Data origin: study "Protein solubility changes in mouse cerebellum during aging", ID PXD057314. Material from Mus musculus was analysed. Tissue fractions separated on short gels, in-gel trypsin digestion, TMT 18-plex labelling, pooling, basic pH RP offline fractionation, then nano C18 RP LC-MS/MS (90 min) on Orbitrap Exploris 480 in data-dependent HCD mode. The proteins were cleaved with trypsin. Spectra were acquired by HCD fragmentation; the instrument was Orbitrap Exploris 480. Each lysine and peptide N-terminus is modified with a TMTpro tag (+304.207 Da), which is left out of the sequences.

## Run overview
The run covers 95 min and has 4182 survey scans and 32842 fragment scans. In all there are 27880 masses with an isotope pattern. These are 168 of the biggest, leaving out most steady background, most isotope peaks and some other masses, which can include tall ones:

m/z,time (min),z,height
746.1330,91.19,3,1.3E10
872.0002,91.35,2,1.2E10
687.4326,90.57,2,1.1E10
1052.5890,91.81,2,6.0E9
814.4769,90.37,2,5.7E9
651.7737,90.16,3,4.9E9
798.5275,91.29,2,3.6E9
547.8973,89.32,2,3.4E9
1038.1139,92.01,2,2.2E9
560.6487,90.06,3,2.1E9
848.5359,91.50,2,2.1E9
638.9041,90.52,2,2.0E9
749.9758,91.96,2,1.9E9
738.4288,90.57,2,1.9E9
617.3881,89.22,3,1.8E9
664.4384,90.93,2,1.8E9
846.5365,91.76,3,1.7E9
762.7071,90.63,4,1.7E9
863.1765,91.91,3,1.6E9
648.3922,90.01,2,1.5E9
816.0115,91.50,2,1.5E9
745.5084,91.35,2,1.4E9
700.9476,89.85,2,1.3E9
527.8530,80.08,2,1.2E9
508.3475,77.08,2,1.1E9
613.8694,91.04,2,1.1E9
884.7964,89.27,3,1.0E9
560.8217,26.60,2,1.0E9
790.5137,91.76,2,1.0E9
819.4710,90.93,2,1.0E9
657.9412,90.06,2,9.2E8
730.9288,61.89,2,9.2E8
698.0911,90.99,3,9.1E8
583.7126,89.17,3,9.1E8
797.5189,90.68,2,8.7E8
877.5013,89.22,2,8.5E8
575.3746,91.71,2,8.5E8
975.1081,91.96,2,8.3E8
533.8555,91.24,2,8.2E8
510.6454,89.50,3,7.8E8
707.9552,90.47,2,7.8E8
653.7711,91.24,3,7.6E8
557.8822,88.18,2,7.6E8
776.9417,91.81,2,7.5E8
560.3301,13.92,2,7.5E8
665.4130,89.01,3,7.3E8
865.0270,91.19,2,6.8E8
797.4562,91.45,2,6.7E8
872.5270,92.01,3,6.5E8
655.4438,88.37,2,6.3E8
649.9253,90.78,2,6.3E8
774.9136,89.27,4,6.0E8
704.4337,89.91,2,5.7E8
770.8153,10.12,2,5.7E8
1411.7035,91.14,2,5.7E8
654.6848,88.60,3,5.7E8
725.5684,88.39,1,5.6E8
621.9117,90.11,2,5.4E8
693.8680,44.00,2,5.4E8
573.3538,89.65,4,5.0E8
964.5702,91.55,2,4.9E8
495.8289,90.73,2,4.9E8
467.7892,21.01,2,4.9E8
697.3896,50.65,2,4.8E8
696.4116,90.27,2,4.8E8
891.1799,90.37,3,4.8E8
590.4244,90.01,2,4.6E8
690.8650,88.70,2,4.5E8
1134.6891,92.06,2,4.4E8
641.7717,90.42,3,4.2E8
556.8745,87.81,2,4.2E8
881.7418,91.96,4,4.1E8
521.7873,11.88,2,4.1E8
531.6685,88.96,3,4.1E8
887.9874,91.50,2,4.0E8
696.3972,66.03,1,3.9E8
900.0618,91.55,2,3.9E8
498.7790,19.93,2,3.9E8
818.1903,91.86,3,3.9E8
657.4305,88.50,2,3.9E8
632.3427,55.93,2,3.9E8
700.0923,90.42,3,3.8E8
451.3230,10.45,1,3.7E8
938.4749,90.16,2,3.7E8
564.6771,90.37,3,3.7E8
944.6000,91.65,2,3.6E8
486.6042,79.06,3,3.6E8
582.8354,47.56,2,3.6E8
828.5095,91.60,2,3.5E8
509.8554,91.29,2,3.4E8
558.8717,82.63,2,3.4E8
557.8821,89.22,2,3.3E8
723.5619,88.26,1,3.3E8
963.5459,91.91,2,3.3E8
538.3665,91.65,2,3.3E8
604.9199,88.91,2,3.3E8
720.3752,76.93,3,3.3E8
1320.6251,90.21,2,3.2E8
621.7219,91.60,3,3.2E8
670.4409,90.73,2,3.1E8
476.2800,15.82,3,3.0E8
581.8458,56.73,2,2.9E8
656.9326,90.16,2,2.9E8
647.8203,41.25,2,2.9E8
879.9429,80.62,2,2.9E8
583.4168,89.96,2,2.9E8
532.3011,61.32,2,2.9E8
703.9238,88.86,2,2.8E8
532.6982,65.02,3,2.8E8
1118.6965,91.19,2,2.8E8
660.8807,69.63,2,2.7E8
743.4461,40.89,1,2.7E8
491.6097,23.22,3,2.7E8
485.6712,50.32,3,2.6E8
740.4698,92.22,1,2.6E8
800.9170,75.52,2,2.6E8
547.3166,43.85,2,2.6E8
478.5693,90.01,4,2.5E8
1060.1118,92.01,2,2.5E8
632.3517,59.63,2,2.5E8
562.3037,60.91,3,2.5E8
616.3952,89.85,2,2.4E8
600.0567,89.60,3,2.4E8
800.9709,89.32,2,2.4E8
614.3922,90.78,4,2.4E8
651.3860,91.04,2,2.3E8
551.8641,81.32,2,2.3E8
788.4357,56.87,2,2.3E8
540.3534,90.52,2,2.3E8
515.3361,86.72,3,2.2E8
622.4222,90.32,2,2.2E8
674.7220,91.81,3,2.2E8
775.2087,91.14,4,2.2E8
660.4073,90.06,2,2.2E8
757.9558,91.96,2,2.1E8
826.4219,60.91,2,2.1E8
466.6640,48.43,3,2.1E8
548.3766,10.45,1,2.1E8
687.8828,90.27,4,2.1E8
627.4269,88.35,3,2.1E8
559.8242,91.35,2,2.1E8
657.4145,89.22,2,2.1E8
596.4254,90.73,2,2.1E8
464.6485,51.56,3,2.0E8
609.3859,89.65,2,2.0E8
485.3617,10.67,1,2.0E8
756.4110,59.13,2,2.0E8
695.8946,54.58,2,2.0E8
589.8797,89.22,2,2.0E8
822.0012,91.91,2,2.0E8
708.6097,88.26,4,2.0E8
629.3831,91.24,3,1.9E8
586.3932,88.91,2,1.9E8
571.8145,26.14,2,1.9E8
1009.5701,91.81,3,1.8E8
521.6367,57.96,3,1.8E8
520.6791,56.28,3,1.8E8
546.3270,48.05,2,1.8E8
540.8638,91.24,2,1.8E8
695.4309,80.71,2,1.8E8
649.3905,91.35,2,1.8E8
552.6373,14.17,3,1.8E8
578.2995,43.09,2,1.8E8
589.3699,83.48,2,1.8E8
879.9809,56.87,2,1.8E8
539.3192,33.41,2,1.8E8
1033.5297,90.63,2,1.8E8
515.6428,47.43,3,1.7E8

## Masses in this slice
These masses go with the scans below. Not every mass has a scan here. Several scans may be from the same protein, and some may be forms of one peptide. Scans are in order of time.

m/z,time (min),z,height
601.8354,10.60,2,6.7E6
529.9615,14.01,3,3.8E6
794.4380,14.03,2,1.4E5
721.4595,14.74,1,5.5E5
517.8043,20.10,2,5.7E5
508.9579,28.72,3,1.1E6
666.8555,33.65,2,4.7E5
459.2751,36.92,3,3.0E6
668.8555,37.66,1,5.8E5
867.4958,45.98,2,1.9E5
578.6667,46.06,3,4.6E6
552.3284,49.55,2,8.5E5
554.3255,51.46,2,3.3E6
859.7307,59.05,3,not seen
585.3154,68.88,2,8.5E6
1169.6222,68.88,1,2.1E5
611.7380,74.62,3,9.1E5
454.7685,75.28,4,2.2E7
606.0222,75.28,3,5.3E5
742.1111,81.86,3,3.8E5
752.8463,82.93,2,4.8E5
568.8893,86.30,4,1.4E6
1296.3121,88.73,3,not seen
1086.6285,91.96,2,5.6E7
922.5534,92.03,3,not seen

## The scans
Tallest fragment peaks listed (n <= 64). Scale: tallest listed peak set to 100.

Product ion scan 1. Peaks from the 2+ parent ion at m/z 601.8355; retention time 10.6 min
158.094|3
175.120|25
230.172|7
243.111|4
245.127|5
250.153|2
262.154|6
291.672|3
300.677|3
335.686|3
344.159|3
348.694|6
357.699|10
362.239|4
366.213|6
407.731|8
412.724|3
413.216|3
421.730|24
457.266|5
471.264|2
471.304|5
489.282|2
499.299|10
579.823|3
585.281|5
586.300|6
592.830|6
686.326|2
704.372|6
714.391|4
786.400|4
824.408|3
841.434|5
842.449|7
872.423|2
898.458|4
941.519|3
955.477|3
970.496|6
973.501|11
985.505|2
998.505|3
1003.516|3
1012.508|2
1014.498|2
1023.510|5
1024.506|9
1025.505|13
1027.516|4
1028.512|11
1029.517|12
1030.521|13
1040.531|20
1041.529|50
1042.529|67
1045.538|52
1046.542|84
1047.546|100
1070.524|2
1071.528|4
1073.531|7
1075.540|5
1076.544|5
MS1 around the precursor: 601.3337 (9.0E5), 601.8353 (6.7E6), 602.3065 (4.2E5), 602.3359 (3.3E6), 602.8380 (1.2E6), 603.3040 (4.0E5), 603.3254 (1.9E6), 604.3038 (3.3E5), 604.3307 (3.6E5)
Match: GHTNQVSR
Match probability: 0.99
Interpreted peaks:
175.120 y1
262.154 y2
489.282 y4
704.372 y6
841.434 y7
362.239 b1
499.299 b2
714.391 b4
357.699 b4 2+
842.449 b5
421.730 b5 2+
941.519 b6
471.264 b6 2+
158.094 y1-NH3
245.127 y2-NH3
586.300 y5-NH3
824.408 y7-NH3
348.694 b4-H2O 2+
412.724 b5-H2O 2+
413.216 b5-NH3 2+
471.304 a2
592.830 precursor-H2O 2+
344.159 internal TNQ

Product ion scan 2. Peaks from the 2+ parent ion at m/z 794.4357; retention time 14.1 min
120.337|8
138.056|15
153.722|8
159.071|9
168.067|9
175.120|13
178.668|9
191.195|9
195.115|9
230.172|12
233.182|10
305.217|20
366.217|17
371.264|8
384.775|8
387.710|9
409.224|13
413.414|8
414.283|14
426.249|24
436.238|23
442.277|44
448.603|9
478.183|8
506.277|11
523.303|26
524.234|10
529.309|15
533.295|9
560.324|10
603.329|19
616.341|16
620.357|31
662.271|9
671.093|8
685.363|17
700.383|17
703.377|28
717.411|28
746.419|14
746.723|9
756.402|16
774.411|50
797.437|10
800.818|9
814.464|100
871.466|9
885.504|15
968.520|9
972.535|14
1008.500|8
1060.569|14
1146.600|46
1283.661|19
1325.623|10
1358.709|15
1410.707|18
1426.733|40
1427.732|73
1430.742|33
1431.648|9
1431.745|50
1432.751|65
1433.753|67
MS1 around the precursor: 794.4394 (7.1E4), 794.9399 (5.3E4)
Match: HSSSAPPPPPPGR
Match probability: 0.99
Interpreted peaks:
175.120 y1
426.249 y4
523.303 y5
620.357 y6
717.411 y7
814.464 y8
885.504 y9
972.535 y10
1146.600 y12
442.277 b1
529.309 b2
616.341 b3
703.377 b4
774.411 b5
871.466 b6
436.238 b6 2+
968.520 b7
533.295 b8 2+
409.224 y4-NH3
506.277 y5-NH3
603.329 y6-NH3
700.383 y7-NH3
797.437 y8-NH3
685.363 b4-H2O
756.402 b5-H2O
414.283 a1
746.419 a5
195.115 internal PP
305.217 intact tag

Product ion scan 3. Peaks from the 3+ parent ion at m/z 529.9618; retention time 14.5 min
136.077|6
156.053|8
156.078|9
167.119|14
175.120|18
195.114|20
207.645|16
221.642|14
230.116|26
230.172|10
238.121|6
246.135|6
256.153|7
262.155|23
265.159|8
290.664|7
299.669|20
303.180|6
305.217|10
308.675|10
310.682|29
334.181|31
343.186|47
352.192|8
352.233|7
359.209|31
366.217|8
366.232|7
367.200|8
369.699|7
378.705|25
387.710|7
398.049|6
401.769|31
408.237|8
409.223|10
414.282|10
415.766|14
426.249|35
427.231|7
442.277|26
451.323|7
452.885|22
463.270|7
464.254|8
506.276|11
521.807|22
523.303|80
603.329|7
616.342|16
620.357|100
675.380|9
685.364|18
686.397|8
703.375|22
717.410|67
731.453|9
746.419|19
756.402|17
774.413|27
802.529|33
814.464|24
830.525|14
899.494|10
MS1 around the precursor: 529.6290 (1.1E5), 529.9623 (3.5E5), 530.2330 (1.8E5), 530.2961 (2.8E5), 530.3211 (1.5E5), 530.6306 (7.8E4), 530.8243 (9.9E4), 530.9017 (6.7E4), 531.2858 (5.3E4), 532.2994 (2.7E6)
The same neutral mass as scan 2, at another charge and at about the same time. Shared peaks include that scan's b4, b5, y1, y4, y5, y6, y7 and y8.
Match: HSSSAPPPPPPGR
Match probability: 0.99
Interpreted peaks:
175.120 y1
426.249 y4
523.303 y5
262.155 y5 2+
620.357 y6
310.682 y6 2+
717.410 y7
359.209 y7 2+
814.464 y8
442.277 b1
221.642 b1 2+
265.159 b2 2+
616.342 b3
308.675 b3 2+
703.375 b4
352.192 b4 2+
774.413 b5
387.710 b5 2+
408.237 y4-H2O
409.223 y4-NH3
506.276 y5-NH3
603.329 y6-NH3
256.153 b2-H2O 2+
299.669 b3-H2O 2+
685.364 b4-H2O
343.186 b4-H2O 2+
756.402 b5-H2O
378.705 b5-H2O 2+
427.231 b6-H2O 2+
414.282 a1
675.380 a4
746.419 a5
167.119 internal PP-CO
195.114 internal PP
305.217 intact tag

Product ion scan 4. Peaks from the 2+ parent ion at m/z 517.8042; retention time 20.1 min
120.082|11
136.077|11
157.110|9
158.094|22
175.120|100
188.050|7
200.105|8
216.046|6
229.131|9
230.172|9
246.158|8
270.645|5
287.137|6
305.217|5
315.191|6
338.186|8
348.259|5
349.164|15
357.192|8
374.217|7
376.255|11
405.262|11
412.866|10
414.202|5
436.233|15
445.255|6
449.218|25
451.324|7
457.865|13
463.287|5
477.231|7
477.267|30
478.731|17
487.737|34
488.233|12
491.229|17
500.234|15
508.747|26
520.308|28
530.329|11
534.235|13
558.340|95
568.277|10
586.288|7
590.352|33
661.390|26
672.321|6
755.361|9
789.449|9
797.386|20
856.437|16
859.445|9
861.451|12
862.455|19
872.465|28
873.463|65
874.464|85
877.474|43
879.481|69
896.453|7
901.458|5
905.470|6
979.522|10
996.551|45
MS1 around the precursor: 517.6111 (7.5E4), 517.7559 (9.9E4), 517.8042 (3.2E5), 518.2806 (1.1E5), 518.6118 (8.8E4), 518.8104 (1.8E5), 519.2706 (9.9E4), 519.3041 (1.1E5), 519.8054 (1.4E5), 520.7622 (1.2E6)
Match: GDIAQAR
Match probability: 0.99
Interpreted peaks:
175.120 y1
246.158 y2
374.217 y3
445.255 y4
558.340 y5
477.267 b2
590.352 b3
661.390 b4
789.449 b5
157.110 y1-H2O
158.094 y1-NH3
229.131 y2-NH3
357.192 y3-NH3
305.217 intact tag

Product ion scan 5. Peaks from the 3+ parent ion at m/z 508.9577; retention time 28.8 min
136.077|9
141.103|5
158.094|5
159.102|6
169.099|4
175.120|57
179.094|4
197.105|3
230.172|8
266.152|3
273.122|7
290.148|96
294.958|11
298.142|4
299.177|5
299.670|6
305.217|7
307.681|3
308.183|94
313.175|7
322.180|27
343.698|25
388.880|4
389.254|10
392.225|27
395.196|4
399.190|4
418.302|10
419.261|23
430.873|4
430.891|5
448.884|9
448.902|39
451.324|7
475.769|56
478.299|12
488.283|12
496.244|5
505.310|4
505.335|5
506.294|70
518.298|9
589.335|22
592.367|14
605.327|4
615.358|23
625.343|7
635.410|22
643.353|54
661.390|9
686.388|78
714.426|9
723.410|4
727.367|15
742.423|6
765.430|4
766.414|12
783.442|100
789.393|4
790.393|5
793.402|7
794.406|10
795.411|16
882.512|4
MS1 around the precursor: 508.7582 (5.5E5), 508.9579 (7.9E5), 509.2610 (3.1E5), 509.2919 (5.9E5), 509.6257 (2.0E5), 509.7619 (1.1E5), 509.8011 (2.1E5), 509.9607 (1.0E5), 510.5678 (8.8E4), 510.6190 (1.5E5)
Match: NSHVPPAETIR
Match probability: 0.99
Interpreted peaks:
175.120 y1
389.254 y3
518.298 y4
589.335 y5
686.388 y6
343.698 y6 2+
783.442 y7
392.225 y7 2+
882.512 y8
419.261 b1
506.294 b2
643.353 b3
322.180 b3 2+
742.423 b4
158.094 y1-NH3
765.430 y7-H2O
766.414 y7-NH3
488.283 b2-H2O
625.343 b3-H2O
313.175 b3-H2O 2+
478.299 a2
615.358 a3
714.426 a4
141.103 internal PA-CO
169.099 internal PA
266.152 internal PPA
298.142 internal PAE
395.196 internal PPAE
399.190 internal PAET
496.244 internal PPAET
305.217 intact tag

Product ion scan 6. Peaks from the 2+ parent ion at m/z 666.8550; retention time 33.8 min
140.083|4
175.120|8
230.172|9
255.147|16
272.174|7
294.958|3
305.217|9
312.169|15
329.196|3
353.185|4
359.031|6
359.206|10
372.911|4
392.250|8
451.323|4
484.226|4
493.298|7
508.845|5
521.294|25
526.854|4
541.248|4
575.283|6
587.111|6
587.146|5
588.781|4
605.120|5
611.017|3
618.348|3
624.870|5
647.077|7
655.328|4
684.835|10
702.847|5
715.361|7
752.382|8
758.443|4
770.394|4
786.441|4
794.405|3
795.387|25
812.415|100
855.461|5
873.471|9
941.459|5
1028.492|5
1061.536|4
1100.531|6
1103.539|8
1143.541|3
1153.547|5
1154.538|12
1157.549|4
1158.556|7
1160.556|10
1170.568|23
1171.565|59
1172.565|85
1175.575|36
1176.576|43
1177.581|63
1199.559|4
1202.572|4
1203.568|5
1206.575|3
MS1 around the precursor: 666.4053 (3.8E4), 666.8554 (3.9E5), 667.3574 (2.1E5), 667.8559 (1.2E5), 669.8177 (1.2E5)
Match: SEPPASMGPR
Match probability: 0.99
Interpreted peaks:
175.120 y1
272.174 y2
329.196 y3
715.361 y7
812.415 y8
941.459 y9
392.250 b1
521.294 b2
618.348 b3
786.441 b5
873.471 b6
1061.536 b8
255.147 y2-NH3
312.169 y3-NH3
794.405 y8-H2O
795.387 y8-NH3
855.461 b6-H2O
493.298 a2
758.443 a5
353.185 internal PPAS
484.226 internal PPASM
541.248 internal PPASMG
305.217 intact tag

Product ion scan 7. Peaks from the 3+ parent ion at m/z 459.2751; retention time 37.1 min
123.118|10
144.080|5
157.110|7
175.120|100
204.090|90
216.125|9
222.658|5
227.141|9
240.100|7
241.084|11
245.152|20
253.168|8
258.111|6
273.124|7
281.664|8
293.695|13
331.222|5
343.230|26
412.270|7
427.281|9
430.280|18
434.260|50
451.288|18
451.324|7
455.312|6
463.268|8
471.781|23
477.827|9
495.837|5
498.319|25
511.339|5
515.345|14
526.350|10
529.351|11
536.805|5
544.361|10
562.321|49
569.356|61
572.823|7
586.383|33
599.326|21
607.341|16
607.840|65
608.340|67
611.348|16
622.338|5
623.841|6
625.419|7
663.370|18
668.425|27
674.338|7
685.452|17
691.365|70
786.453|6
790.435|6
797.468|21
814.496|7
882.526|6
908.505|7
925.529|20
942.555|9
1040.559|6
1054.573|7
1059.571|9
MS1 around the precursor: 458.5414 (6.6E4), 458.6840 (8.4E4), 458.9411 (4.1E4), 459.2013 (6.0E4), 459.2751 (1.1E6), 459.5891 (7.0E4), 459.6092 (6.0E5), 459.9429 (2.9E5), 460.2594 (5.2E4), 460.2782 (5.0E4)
Match: EQEVAALRR
Match probability: 0.99
Interpreted peaks:
175.120 y1
331.222 y2
222.658 y3 2+
515.345 y4
586.383 y5
293.695 y5 2+
685.452 y6
343.230 y6 2+
814.496 y7
942.555 y8
471.781 y8 2+
434.260 b1
562.321 b2
691.365 b3
790.435 b4
157.110 y1-H2O
427.281 y3-NH3
498.319 y4-NH3
569.356 y5-NH3
668.425 y6-NH3
797.468 y7-NH3
925.529 y8-NH3
463.268 y8-NH3 2+
674.338 b3-NH3
663.370 a3
240.100 internal QE-H2O
258.111 internal QE
412.270 internal AALR

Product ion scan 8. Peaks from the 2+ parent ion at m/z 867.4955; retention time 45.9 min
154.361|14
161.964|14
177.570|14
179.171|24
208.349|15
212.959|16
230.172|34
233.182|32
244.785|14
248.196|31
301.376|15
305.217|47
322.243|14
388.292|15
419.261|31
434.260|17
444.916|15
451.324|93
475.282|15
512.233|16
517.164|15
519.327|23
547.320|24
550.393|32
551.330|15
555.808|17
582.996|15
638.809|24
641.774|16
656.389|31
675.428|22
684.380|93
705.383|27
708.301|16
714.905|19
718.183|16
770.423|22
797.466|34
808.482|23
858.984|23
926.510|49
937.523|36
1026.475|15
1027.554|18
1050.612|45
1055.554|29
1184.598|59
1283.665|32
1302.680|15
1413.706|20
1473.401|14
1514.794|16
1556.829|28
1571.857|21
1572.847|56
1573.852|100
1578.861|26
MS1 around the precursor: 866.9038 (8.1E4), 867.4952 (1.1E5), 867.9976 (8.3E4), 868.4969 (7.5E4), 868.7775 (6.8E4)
Match: NQHLEEEVK
Match probability: 0.99
Interpreted peaks:
451.324 y1
550.393 y2
808.482 y4
937.523 y5
1050.612 y6
419.261 b1
547.320 b2
684.380 b3
797.466 b4
926.510 b5
1055.554 b6
1184.598 b7
1283.665 b8
519.327 a2
656.389 a3
1027.554 a6
858.984 precursor-NH3 2+
305.217 intact tag

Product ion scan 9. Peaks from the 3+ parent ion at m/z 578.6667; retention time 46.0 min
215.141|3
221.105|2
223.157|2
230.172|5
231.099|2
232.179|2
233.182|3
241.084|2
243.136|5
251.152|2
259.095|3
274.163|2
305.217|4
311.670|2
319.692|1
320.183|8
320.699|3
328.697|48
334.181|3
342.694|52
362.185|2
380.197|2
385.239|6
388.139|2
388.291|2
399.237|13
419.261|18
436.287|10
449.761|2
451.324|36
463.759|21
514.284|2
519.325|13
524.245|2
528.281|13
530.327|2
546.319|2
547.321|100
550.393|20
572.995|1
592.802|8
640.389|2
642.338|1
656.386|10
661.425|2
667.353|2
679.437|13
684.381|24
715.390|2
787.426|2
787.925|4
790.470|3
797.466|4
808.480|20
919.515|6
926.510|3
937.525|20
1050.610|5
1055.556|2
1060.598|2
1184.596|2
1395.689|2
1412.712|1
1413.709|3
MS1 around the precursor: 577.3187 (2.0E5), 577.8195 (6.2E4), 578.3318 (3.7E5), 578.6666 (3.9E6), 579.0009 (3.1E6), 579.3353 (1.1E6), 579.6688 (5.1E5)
The same neutral mass as scan 8, in a different charge state and at about the same time. Shared peaks include that scan's b5, b6, b7, y1, y2, y4, y5 and y6.
Match: NQHLEEEVK
Match probability: 0.99
Interpreted peaks:
451.324 y1
550.393 y2
679.437 y3
808.480 y4
937.525 y5
1050.610 y6
419.261 b1
547.321 b2
684.381 b3
342.694 b3 2+
797.466 b4
399.237 b4 2+
926.510 b5
463.759 b5 2+
1055.556 b6
528.281 b6 2+
1184.596 b7
592.802 b7 2+
642.338 b8 2+
661.425 y3-H2O
790.470 y4-H2O
919.515 y5-H2O
667.353 b3-NH3
334.181 b3-NH3 2+
519.325 a2
656.386 a3
572.995 precursor-NH3 3+
215.141 internal LE-CO
223.157 internal HL-CO
231.099 internal EE-CO
241.084 internal EE-H2O
243.136 internal LE
251.152 internal HL
259.095 internal EE
362.185 internal HLE-H2O
380.197 internal HLE
388.139 internal EEE
305.217 intact tag

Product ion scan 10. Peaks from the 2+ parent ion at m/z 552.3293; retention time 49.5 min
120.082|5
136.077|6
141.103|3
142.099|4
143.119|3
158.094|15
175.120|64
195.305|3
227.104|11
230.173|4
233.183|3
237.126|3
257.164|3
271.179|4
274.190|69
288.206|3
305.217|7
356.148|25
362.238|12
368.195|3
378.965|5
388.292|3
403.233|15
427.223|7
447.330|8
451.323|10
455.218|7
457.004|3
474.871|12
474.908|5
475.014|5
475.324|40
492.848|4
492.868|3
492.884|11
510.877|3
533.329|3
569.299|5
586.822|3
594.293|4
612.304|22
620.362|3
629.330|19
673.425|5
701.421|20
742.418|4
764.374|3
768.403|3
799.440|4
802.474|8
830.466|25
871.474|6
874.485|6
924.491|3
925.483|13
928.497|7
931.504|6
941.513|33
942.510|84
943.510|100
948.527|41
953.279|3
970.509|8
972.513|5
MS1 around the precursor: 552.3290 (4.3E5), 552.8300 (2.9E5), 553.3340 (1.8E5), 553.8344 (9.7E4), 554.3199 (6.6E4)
Match: GLPEEVR
Match probability: 0.98
Interpreted peaks:
175.120 y1
274.190 y2
403.233 y3
629.330 y5
742.418 y6
362.238 b1
475.324 b2
701.421 b4
830.466 b5
158.094 y1-NH3
257.164 y2-NH3
612.304 y5-NH3
447.330 a2
673.425 a4
802.474 a5
356.148 internal PEE
455.218 internal PEEV
305.217 intact tag

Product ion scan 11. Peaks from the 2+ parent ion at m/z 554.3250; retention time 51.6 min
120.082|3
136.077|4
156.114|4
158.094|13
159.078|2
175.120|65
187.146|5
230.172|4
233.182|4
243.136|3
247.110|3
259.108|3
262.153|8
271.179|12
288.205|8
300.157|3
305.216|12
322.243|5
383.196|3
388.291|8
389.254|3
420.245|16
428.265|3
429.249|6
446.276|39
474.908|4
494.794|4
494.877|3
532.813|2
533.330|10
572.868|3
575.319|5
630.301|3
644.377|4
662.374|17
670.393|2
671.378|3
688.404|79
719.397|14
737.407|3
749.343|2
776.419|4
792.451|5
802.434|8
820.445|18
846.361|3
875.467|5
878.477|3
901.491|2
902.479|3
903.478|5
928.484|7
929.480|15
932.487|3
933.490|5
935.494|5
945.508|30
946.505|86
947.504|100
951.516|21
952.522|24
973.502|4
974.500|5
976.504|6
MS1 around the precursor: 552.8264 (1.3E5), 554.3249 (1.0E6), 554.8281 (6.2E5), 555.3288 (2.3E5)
Match: DLEGTIR
Match probability: 0.99
Interpreted peaks:
175.120 y1
288.205 y2
389.254 y3
446.276 y4
575.319 y5
688.404 y6
420.245 b1
533.330 b2
662.374 b3
719.397 b4
820.445 b5
158.094 y1-NH3
271.179 y2-NH3
428.265 y4-H2O
429.249 y4-NH3
670.393 y6-H2O
671.378 y6-NH3
802.434 b5-H2O
792.451 a5
159.078 internal GT
243.136 internal LE
300.157 internal LEG
305.216 intact tag

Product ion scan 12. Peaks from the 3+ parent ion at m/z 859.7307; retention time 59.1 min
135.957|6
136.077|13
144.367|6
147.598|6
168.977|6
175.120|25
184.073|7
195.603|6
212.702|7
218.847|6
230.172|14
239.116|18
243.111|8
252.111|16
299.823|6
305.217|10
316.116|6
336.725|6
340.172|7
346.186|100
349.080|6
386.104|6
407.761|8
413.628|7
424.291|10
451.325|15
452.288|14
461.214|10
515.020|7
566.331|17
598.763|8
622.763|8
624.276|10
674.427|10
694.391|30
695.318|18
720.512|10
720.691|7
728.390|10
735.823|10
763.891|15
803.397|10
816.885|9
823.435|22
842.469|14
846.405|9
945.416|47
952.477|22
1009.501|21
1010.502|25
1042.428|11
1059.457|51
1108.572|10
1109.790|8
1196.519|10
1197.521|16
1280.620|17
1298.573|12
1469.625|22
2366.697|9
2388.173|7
Match: FNQEEGVGDTHNSYAYDGNR
Match probability: 0.99
Interpreted peaks:
175.120 y1
346.186 y3
461.214 y4
624.276 y5
695.318 y6
945.416 y8
1059.457 y9
1196.519 y10
598.763 y10 2+
1469.625 y13
452.288 b1
566.331 b2
694.391 b3
823.435 b4
952.477 b5
1009.501 b6
1108.572 b7
1280.620 b9
816.885 b12 2+
1042.428 y9-NH3
424.291 a1
239.116 internal TH
243.111 internal NQ
252.111 internal HN
316.116 internal EEG
136.077 immonium Y
305.217 intact tag
1010.502 b6 M+1

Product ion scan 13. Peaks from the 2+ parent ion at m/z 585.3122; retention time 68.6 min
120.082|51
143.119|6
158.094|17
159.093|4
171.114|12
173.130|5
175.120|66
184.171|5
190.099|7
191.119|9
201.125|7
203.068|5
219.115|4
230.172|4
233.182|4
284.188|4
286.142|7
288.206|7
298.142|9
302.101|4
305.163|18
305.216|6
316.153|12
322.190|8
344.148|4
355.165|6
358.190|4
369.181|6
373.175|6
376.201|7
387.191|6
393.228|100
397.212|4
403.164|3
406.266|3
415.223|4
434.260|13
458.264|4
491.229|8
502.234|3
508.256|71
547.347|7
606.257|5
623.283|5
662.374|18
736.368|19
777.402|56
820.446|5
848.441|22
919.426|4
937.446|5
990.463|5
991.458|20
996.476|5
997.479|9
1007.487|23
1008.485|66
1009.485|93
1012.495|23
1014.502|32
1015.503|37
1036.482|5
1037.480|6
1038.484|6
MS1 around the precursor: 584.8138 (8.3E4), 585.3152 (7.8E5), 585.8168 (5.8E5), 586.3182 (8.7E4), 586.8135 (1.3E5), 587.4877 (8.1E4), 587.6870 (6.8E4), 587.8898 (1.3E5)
Match: ELDDAFR
Match probability: 0.99
Interpreted peaks:
175.120 y1
322.190 y2
393.228 y3
508.256 y4
623.283 y5
736.368 y6
434.260 b1
547.347 b2
662.374 b3
777.402 b4
848.441 b5
158.094 y1-NH3
305.163 y2-NH3
376.201 y3-NH3
491.229 y4-NH3
606.257 y5-NH3
406.266 a1
820.446 a5
191.119 internal AF-CO
219.115 internal AF
302.101 internal DDA
344.148 internal LDD
120.082 immonium F
305.216 intact tag

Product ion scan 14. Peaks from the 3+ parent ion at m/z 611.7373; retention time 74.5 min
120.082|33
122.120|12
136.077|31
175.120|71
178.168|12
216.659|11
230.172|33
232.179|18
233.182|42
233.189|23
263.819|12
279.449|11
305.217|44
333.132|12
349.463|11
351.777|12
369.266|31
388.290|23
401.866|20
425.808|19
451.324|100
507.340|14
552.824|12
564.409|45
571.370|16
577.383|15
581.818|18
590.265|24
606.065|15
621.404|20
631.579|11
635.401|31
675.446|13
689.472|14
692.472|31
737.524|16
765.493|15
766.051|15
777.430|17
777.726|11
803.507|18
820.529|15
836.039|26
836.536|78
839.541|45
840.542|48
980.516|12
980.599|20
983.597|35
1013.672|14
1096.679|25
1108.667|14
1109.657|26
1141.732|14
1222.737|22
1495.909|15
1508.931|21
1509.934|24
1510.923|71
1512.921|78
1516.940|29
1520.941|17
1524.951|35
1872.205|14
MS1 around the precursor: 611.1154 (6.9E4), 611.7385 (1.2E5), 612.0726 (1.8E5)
Match: KTGVFQLK
Match probability: 0.99
Interpreted peaks:
451.324 y1
564.409 y2
692.472 y3
839.541 y4
1096.679 y7
737.524 b1
369.266 b1 2+
1141.732 b5
571.370 b5 2+
635.401 b6 2+
675.446 y3-NH3
606.065 precursor-NH3 3+
120.082 immonium F
305.217 intact tag
840.542 y4 M+1

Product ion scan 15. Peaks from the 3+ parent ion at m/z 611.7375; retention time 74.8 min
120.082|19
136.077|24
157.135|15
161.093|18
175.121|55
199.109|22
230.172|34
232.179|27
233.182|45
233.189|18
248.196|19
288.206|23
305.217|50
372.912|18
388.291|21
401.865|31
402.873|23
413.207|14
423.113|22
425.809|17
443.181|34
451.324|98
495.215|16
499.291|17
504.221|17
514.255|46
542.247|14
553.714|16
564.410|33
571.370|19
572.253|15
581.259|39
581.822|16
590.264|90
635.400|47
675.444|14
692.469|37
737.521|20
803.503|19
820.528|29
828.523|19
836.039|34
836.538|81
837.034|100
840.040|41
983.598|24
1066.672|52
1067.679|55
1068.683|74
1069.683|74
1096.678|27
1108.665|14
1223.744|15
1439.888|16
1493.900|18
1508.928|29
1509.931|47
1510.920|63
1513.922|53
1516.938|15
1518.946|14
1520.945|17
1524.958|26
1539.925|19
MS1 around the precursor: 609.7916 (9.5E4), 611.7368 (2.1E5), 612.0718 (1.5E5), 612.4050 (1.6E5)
Same precursor as scan 14 and at about the same time. Shared peaks include that scan's b1, b5 2+, b6 2+, y1, y2, y3 and y7.
Match: KTGVFQLK
Match probability: 0.90
Interpreted peaks:
451.324 y1
564.410 y2
692.469 y3
1096.678 y7
737.521 b1
571.370 b5 2+
635.400 b6 2+
675.444 y3-NH3
120.082 immonium F
305.217 intact tag

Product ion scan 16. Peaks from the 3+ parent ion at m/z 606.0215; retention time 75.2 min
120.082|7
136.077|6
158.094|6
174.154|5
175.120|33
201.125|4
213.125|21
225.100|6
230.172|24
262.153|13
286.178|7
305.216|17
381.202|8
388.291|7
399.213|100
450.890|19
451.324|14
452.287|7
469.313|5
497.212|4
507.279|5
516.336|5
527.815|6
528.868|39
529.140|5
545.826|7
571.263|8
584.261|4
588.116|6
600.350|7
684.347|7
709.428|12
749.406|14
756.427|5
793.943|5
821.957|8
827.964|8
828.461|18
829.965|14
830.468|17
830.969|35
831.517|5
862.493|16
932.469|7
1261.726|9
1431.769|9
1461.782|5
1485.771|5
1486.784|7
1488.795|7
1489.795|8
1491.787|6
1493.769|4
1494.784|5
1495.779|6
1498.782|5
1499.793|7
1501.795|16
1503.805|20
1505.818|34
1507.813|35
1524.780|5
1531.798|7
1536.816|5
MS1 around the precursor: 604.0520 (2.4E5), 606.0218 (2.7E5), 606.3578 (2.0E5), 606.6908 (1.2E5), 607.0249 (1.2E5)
Match: FKFTIGDHSR
Match probability: 0.99
Interpreted peaks:
175.120 y1
262.153 y2
399.213 y3
571.263 y5
684.347 y6
932.469 y8
452.287 b1
516.336 b3 2+
709.428 b7 2+
158.094 y1-NH3
381.202 y3-H2O
497.212 y4-NH3
600.350 precursor-NH3 3+
120.082 immonium F
305.216 intact tag

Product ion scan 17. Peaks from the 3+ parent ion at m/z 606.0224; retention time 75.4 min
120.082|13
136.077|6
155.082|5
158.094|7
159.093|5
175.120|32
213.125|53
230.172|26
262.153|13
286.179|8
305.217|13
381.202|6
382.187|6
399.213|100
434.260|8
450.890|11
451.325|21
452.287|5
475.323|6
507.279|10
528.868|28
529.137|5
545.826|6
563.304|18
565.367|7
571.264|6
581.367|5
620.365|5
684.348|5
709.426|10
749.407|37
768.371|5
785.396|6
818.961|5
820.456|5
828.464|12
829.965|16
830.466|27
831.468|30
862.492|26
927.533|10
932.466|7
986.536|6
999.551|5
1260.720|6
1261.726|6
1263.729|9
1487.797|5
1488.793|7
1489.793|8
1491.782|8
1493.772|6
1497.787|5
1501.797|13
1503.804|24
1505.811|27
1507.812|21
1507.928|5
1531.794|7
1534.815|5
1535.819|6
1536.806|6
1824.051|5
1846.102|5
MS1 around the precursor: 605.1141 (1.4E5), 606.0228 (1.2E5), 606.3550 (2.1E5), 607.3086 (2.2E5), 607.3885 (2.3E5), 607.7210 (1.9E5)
Same precursor as scan 16 and at about the same time. Recurring here: that scan's b1, b7 2+, y1, y2, y3, y5, y6 and y8.
Match: FKFTIGDHSR
Match probability: 0.99
Interpreted peaks:
175.120 y1
262.153 y2
399.213 y3
571.264 y5
684.348 y6
785.396 y7
932.466 y8
452.287 b1
709.426 b7 2+
158.094 y1-NH3
381.202 y3-H2O
382.187 y3-NH3
768.371 y7-NH3
120.082 immonium F
305.217 intact tag

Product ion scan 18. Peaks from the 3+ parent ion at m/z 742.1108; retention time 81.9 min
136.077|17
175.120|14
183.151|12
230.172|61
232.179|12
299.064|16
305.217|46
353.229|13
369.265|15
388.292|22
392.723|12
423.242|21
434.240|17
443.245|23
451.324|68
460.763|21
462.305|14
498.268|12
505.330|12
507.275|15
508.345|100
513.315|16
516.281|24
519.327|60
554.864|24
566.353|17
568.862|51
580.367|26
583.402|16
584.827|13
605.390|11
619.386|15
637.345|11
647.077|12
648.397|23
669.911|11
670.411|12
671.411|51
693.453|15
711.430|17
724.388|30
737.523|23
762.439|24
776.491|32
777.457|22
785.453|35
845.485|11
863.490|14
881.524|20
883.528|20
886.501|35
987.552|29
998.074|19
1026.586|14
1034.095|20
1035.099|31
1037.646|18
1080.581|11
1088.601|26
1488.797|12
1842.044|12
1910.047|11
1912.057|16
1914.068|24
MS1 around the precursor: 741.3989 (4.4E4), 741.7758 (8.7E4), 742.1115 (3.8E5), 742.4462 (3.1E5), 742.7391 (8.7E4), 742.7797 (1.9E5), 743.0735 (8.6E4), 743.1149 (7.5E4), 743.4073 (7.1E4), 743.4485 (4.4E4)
Match: KWNVTTTNYGK
Match probability: 0.99
Interpreted peaks:
451.324 y1
508.345 y2
671.411 y3
785.453 y4
886.501 y5
987.552 y6
1088.601 y7
737.523 b1
369.265 b1 2+
462.305 b2 2+
1037.646 b3
519.327 b3 2+
568.862 b4 2+
619.386 b5 2+
669.911 b6 2+
777.457 b8 2+
711.430 b7-H2O 2+
136.077 immonium Y
305.217 intact tag
670.411 b6 2+ M+1

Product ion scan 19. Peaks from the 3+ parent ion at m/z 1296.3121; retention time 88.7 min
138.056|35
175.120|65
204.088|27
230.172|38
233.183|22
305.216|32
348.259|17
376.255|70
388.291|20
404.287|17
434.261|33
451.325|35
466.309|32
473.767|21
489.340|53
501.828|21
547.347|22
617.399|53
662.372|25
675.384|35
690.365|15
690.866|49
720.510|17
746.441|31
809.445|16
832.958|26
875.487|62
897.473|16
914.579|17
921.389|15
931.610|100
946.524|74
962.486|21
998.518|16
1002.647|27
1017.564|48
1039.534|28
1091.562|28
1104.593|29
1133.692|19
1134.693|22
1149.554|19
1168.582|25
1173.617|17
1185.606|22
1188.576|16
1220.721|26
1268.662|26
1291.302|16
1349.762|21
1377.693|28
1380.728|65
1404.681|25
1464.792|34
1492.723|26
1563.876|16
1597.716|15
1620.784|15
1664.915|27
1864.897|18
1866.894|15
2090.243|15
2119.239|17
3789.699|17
Match: ALQEEAASSADDQSGGANTDSLDESMAPNKIR
Match probability: 0.99
Interpreted peaks:
175.120 y1
720.510 y3
931.610 y5
466.309 y5 2+
1002.647 y6
501.828 y6 2+
1133.692 y7
1220.721 y8
1349.762 y9
675.384 y9 2+
1464.792 y10
1664.915 y12
832.958 y12 2+
376.255 b1
489.340 b2
617.399 b3
746.441 b4
875.487 b5
946.524 b6
1017.564 b7
1104.593 b8
1377.693 b11
1492.723 b12
1620.784 b13
914.579 y5-NH3
1173.617 b9-H2O
348.259 a1
305.216 intact tag
1134.693 y7 M+1

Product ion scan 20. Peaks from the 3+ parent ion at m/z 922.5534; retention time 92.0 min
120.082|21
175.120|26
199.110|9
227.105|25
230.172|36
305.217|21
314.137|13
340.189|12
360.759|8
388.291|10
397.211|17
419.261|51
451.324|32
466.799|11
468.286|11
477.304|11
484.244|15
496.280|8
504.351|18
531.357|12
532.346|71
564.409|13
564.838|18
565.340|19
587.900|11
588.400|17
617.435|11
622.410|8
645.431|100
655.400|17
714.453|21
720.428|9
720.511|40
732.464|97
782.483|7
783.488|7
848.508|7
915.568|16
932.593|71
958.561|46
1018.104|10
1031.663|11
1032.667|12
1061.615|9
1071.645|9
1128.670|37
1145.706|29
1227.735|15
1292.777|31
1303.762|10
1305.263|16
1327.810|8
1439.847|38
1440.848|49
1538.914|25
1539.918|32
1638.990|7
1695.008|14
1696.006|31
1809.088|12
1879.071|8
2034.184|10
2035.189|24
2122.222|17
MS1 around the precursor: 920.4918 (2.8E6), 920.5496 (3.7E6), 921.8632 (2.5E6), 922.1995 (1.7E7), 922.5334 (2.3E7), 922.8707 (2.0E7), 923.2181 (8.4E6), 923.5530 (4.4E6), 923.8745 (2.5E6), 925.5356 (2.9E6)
Match: NLISPELGVVFFNVPDKLR
Match probability: 0.99
Interpreted peaks:
175.120 y1
720.511 y3
360.759 y3 2+
932.593 y5
466.799 y5 2+
1031.663 y6
1145.706 y7
1292.777 y8
1439.847 y9
720.428 y9 2+
1538.914 y10
1695.008 y12
2034.184 y15
419.261 b1
532.346 b2
645.431 b3
732.464 b4
958.561 b6
1071.645 b7
1128.670 b8
1227.735 b9
915.568 y5-NH3
564.838 y7-NH3 2+
714.453 b4-H2O
504.351 a2
617.435 a3
199.110 internal PE-CO
227.105 internal PE
314.137 internal SPE
340.189 internal PEL
397.211 internal PELG
496.280 internal PELGV
120.082 immonium F
305.217 intact tag
565.340 y7-NH3 2+ M+1
1032.667 y6 M+1
1440.848 y9 M+1
1539.918 y10 M+1
2035.189 y15 M+1

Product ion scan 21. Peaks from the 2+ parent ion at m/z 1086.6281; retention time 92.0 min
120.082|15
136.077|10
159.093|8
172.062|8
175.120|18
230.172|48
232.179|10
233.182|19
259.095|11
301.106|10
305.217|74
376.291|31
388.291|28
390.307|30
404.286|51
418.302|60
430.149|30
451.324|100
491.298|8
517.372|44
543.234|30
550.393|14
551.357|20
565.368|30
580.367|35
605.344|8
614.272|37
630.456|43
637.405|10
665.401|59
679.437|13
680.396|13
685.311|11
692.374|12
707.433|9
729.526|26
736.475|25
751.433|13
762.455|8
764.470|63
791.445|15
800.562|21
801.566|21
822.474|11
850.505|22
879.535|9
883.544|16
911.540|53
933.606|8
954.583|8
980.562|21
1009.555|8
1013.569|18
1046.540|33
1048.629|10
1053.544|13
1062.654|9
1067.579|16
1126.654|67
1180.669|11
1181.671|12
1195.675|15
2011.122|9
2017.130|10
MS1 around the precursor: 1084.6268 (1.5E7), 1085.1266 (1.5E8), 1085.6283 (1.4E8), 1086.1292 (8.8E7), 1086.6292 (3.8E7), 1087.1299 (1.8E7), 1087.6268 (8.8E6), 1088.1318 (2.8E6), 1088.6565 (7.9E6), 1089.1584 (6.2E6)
Match: WNSVFDQLTQVVK
Match probability: 0.90
Interpreted peaks:
451.324 y1
550.393 y2
491.298 b1
605.344 b2
692.374 b3
791.445 b4
1053.544 b6
551.357 y7-H2O 2+
120.082 immonium F
159.093 immonium W
305.217 intact tag

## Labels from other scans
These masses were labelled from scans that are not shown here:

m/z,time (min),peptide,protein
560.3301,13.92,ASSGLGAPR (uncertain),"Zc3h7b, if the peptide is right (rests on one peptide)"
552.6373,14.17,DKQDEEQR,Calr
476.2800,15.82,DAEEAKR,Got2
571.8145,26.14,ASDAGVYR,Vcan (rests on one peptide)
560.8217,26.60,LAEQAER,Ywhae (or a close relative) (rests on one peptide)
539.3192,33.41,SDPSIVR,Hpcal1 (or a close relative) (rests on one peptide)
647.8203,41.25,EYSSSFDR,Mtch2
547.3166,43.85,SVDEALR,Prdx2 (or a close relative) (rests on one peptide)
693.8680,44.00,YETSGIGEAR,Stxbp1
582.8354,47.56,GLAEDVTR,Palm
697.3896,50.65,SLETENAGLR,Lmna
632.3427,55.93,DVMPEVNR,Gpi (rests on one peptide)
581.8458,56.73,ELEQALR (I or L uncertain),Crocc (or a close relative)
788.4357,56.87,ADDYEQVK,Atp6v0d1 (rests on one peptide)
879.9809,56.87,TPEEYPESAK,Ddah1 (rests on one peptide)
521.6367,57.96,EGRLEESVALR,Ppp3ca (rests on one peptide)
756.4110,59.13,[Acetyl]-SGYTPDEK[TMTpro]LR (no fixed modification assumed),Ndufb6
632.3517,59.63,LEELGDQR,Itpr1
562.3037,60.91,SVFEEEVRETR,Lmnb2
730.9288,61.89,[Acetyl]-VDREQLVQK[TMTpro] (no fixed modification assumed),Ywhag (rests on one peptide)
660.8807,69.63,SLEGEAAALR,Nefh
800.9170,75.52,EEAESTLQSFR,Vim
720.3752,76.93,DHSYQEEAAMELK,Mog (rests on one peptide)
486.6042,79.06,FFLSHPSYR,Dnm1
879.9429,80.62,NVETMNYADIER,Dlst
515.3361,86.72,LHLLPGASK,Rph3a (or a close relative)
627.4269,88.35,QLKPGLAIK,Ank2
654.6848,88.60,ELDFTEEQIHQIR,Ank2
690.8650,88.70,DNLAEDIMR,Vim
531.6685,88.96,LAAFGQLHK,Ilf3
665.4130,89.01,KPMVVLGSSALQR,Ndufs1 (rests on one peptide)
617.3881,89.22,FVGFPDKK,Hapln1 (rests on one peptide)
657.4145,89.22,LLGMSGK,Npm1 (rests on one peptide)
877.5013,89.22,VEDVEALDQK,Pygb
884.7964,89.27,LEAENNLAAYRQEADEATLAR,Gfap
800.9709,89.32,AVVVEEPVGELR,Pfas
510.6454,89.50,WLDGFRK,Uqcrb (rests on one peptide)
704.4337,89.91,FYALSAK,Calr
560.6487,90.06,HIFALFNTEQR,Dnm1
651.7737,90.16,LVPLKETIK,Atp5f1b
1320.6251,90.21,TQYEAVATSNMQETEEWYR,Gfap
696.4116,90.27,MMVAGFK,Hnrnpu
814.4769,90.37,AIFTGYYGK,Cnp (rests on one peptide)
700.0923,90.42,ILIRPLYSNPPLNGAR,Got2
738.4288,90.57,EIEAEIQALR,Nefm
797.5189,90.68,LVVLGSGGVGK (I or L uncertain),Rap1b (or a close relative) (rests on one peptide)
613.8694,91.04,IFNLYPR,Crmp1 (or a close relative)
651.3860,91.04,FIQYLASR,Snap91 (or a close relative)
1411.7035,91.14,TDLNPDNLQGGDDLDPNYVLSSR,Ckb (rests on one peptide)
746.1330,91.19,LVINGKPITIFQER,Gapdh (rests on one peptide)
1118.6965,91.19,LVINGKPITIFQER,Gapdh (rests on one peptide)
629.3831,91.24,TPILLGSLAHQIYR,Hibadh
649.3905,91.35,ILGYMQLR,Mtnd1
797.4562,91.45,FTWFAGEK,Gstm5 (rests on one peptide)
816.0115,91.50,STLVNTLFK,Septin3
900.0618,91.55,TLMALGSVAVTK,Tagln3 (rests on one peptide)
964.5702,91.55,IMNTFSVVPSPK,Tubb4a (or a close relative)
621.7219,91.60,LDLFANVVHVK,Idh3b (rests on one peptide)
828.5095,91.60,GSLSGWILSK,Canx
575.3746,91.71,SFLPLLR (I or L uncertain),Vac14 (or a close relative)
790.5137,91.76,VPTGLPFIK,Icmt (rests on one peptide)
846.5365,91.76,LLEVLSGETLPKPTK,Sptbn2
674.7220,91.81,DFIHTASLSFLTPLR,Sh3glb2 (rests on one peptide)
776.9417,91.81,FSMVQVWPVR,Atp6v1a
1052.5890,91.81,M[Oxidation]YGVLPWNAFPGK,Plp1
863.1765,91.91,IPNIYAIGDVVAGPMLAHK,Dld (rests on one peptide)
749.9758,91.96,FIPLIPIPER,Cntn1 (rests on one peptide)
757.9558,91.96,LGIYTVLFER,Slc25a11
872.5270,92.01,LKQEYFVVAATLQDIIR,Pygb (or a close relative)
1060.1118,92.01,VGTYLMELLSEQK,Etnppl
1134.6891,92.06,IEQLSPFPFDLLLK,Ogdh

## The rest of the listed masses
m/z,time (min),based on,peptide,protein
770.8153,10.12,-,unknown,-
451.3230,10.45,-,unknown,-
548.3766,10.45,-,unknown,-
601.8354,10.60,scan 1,GHTNQVSR,Wdr1
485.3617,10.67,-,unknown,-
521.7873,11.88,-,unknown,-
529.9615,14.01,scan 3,HSSSAPPPPPPGR,Wipf2
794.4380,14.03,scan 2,HSSSAPPPPPPGR,Wipf2
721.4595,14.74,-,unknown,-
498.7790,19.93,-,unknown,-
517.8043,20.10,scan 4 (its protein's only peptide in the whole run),GDIAQAR,Tll1 (or a close relative) (rests on one peptide)
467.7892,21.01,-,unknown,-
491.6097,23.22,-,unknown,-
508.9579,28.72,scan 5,NSHVPPAETIR,Luzp1
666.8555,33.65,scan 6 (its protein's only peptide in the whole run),SEPPASMGPR,Arhgap32 (rests on one peptide)
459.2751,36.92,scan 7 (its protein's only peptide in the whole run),EQEVAALRR,Lzts3 (rests on one peptide)
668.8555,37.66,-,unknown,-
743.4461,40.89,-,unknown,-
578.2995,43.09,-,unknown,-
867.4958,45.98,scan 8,NQHLEEEVK,Cdc42bpa
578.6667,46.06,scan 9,NQHLEEEVK,Cdc42bpa
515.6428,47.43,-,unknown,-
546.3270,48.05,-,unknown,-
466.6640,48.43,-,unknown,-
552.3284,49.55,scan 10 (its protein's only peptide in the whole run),GLPEEVR,Prdm2 (rests on one peptide)
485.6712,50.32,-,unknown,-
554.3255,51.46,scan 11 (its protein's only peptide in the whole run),DLEGTIR,Niban1 (rests on one peptide)
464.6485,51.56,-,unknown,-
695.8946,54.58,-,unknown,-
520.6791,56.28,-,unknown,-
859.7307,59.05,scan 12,FNQEEGVGDTHNSYAYDGNR,Rnf123
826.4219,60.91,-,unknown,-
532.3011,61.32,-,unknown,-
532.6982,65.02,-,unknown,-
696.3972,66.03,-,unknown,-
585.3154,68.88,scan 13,ELDDAFR,Cdc42bpa (or a close relative)
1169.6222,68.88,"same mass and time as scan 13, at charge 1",ELDDAFR,Cdc42bpa (or a close relative)
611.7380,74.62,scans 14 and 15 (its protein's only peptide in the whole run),KTGVFQLK,Lrrc57 (rests on one peptide)
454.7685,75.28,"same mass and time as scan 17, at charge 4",FKFTIGDHSR,Wdr1
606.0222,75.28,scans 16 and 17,FKFTIGDHSR,Wdr1
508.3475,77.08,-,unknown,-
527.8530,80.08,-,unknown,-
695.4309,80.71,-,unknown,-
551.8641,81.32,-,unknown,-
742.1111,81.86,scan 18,KWNVTTTNYGK,Rnf123
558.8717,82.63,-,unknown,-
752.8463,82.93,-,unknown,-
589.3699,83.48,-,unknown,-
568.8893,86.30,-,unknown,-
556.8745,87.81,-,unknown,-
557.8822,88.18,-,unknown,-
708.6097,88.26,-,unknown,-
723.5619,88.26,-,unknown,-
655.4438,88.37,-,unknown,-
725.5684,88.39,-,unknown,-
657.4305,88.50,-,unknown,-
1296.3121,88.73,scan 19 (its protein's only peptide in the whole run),ALQEEAASSADDQSGGANTDSLDESMAPNKIR,Adar (rests on one peptide)
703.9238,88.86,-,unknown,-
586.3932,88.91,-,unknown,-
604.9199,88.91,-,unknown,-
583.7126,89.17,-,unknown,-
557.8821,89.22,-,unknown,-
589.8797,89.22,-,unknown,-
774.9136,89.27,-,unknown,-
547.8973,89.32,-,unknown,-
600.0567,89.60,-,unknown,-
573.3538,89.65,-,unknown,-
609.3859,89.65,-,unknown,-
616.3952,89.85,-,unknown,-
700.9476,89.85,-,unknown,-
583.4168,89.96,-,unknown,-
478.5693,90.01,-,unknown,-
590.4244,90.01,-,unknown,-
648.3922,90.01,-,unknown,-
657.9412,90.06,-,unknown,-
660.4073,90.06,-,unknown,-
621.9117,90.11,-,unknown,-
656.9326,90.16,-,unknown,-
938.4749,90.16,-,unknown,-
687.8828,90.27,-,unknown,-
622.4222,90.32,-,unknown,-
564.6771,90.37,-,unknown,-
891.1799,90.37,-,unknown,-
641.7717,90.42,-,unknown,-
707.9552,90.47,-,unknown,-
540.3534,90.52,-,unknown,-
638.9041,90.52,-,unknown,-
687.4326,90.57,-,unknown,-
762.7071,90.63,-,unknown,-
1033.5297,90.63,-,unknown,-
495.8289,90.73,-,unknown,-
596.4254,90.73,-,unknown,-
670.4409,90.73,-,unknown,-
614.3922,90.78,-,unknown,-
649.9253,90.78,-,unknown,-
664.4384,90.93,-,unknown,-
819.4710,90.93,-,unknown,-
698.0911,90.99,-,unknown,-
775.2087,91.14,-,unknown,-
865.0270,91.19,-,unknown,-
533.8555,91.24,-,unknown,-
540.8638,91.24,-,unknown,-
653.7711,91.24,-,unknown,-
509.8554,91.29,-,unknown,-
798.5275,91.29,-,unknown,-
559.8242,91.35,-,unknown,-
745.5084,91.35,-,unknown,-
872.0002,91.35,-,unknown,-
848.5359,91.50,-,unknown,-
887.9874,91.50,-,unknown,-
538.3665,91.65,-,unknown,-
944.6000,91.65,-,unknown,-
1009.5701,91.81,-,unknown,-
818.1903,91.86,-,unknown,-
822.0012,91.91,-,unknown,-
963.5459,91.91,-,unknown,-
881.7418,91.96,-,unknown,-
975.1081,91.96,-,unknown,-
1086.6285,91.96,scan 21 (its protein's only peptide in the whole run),WNSVFDQLTQVVK,Map2k4 (rests on one peptide)
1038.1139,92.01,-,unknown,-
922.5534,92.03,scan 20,NLISPELGVVFFNVPDKLR,Map1a
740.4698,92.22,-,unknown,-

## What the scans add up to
- Scans 1, 16 and 17: 2 peptides of WD repeat-containing protein 1 (Wdr1, O88342). These scans cover residues 181-190 and 363-370 of its 606 residues.
- Scans 8, 9 and 13: 2 peptides of Serine/threonine-protein kinase MRCK alpha (Cdc42bpa, Q3UU96). These scans cover residues 522-528 and 797-805 of its 1719 residues. 1 of the peptides could also come from a close relative.
- Scans 12 and 18: 2 peptides of E3 ubiquitin-protein ligase RNF123 (Rnf123, Q5XPI3). These scans cover residues 158-177 and 180-190 of its 1314 residues.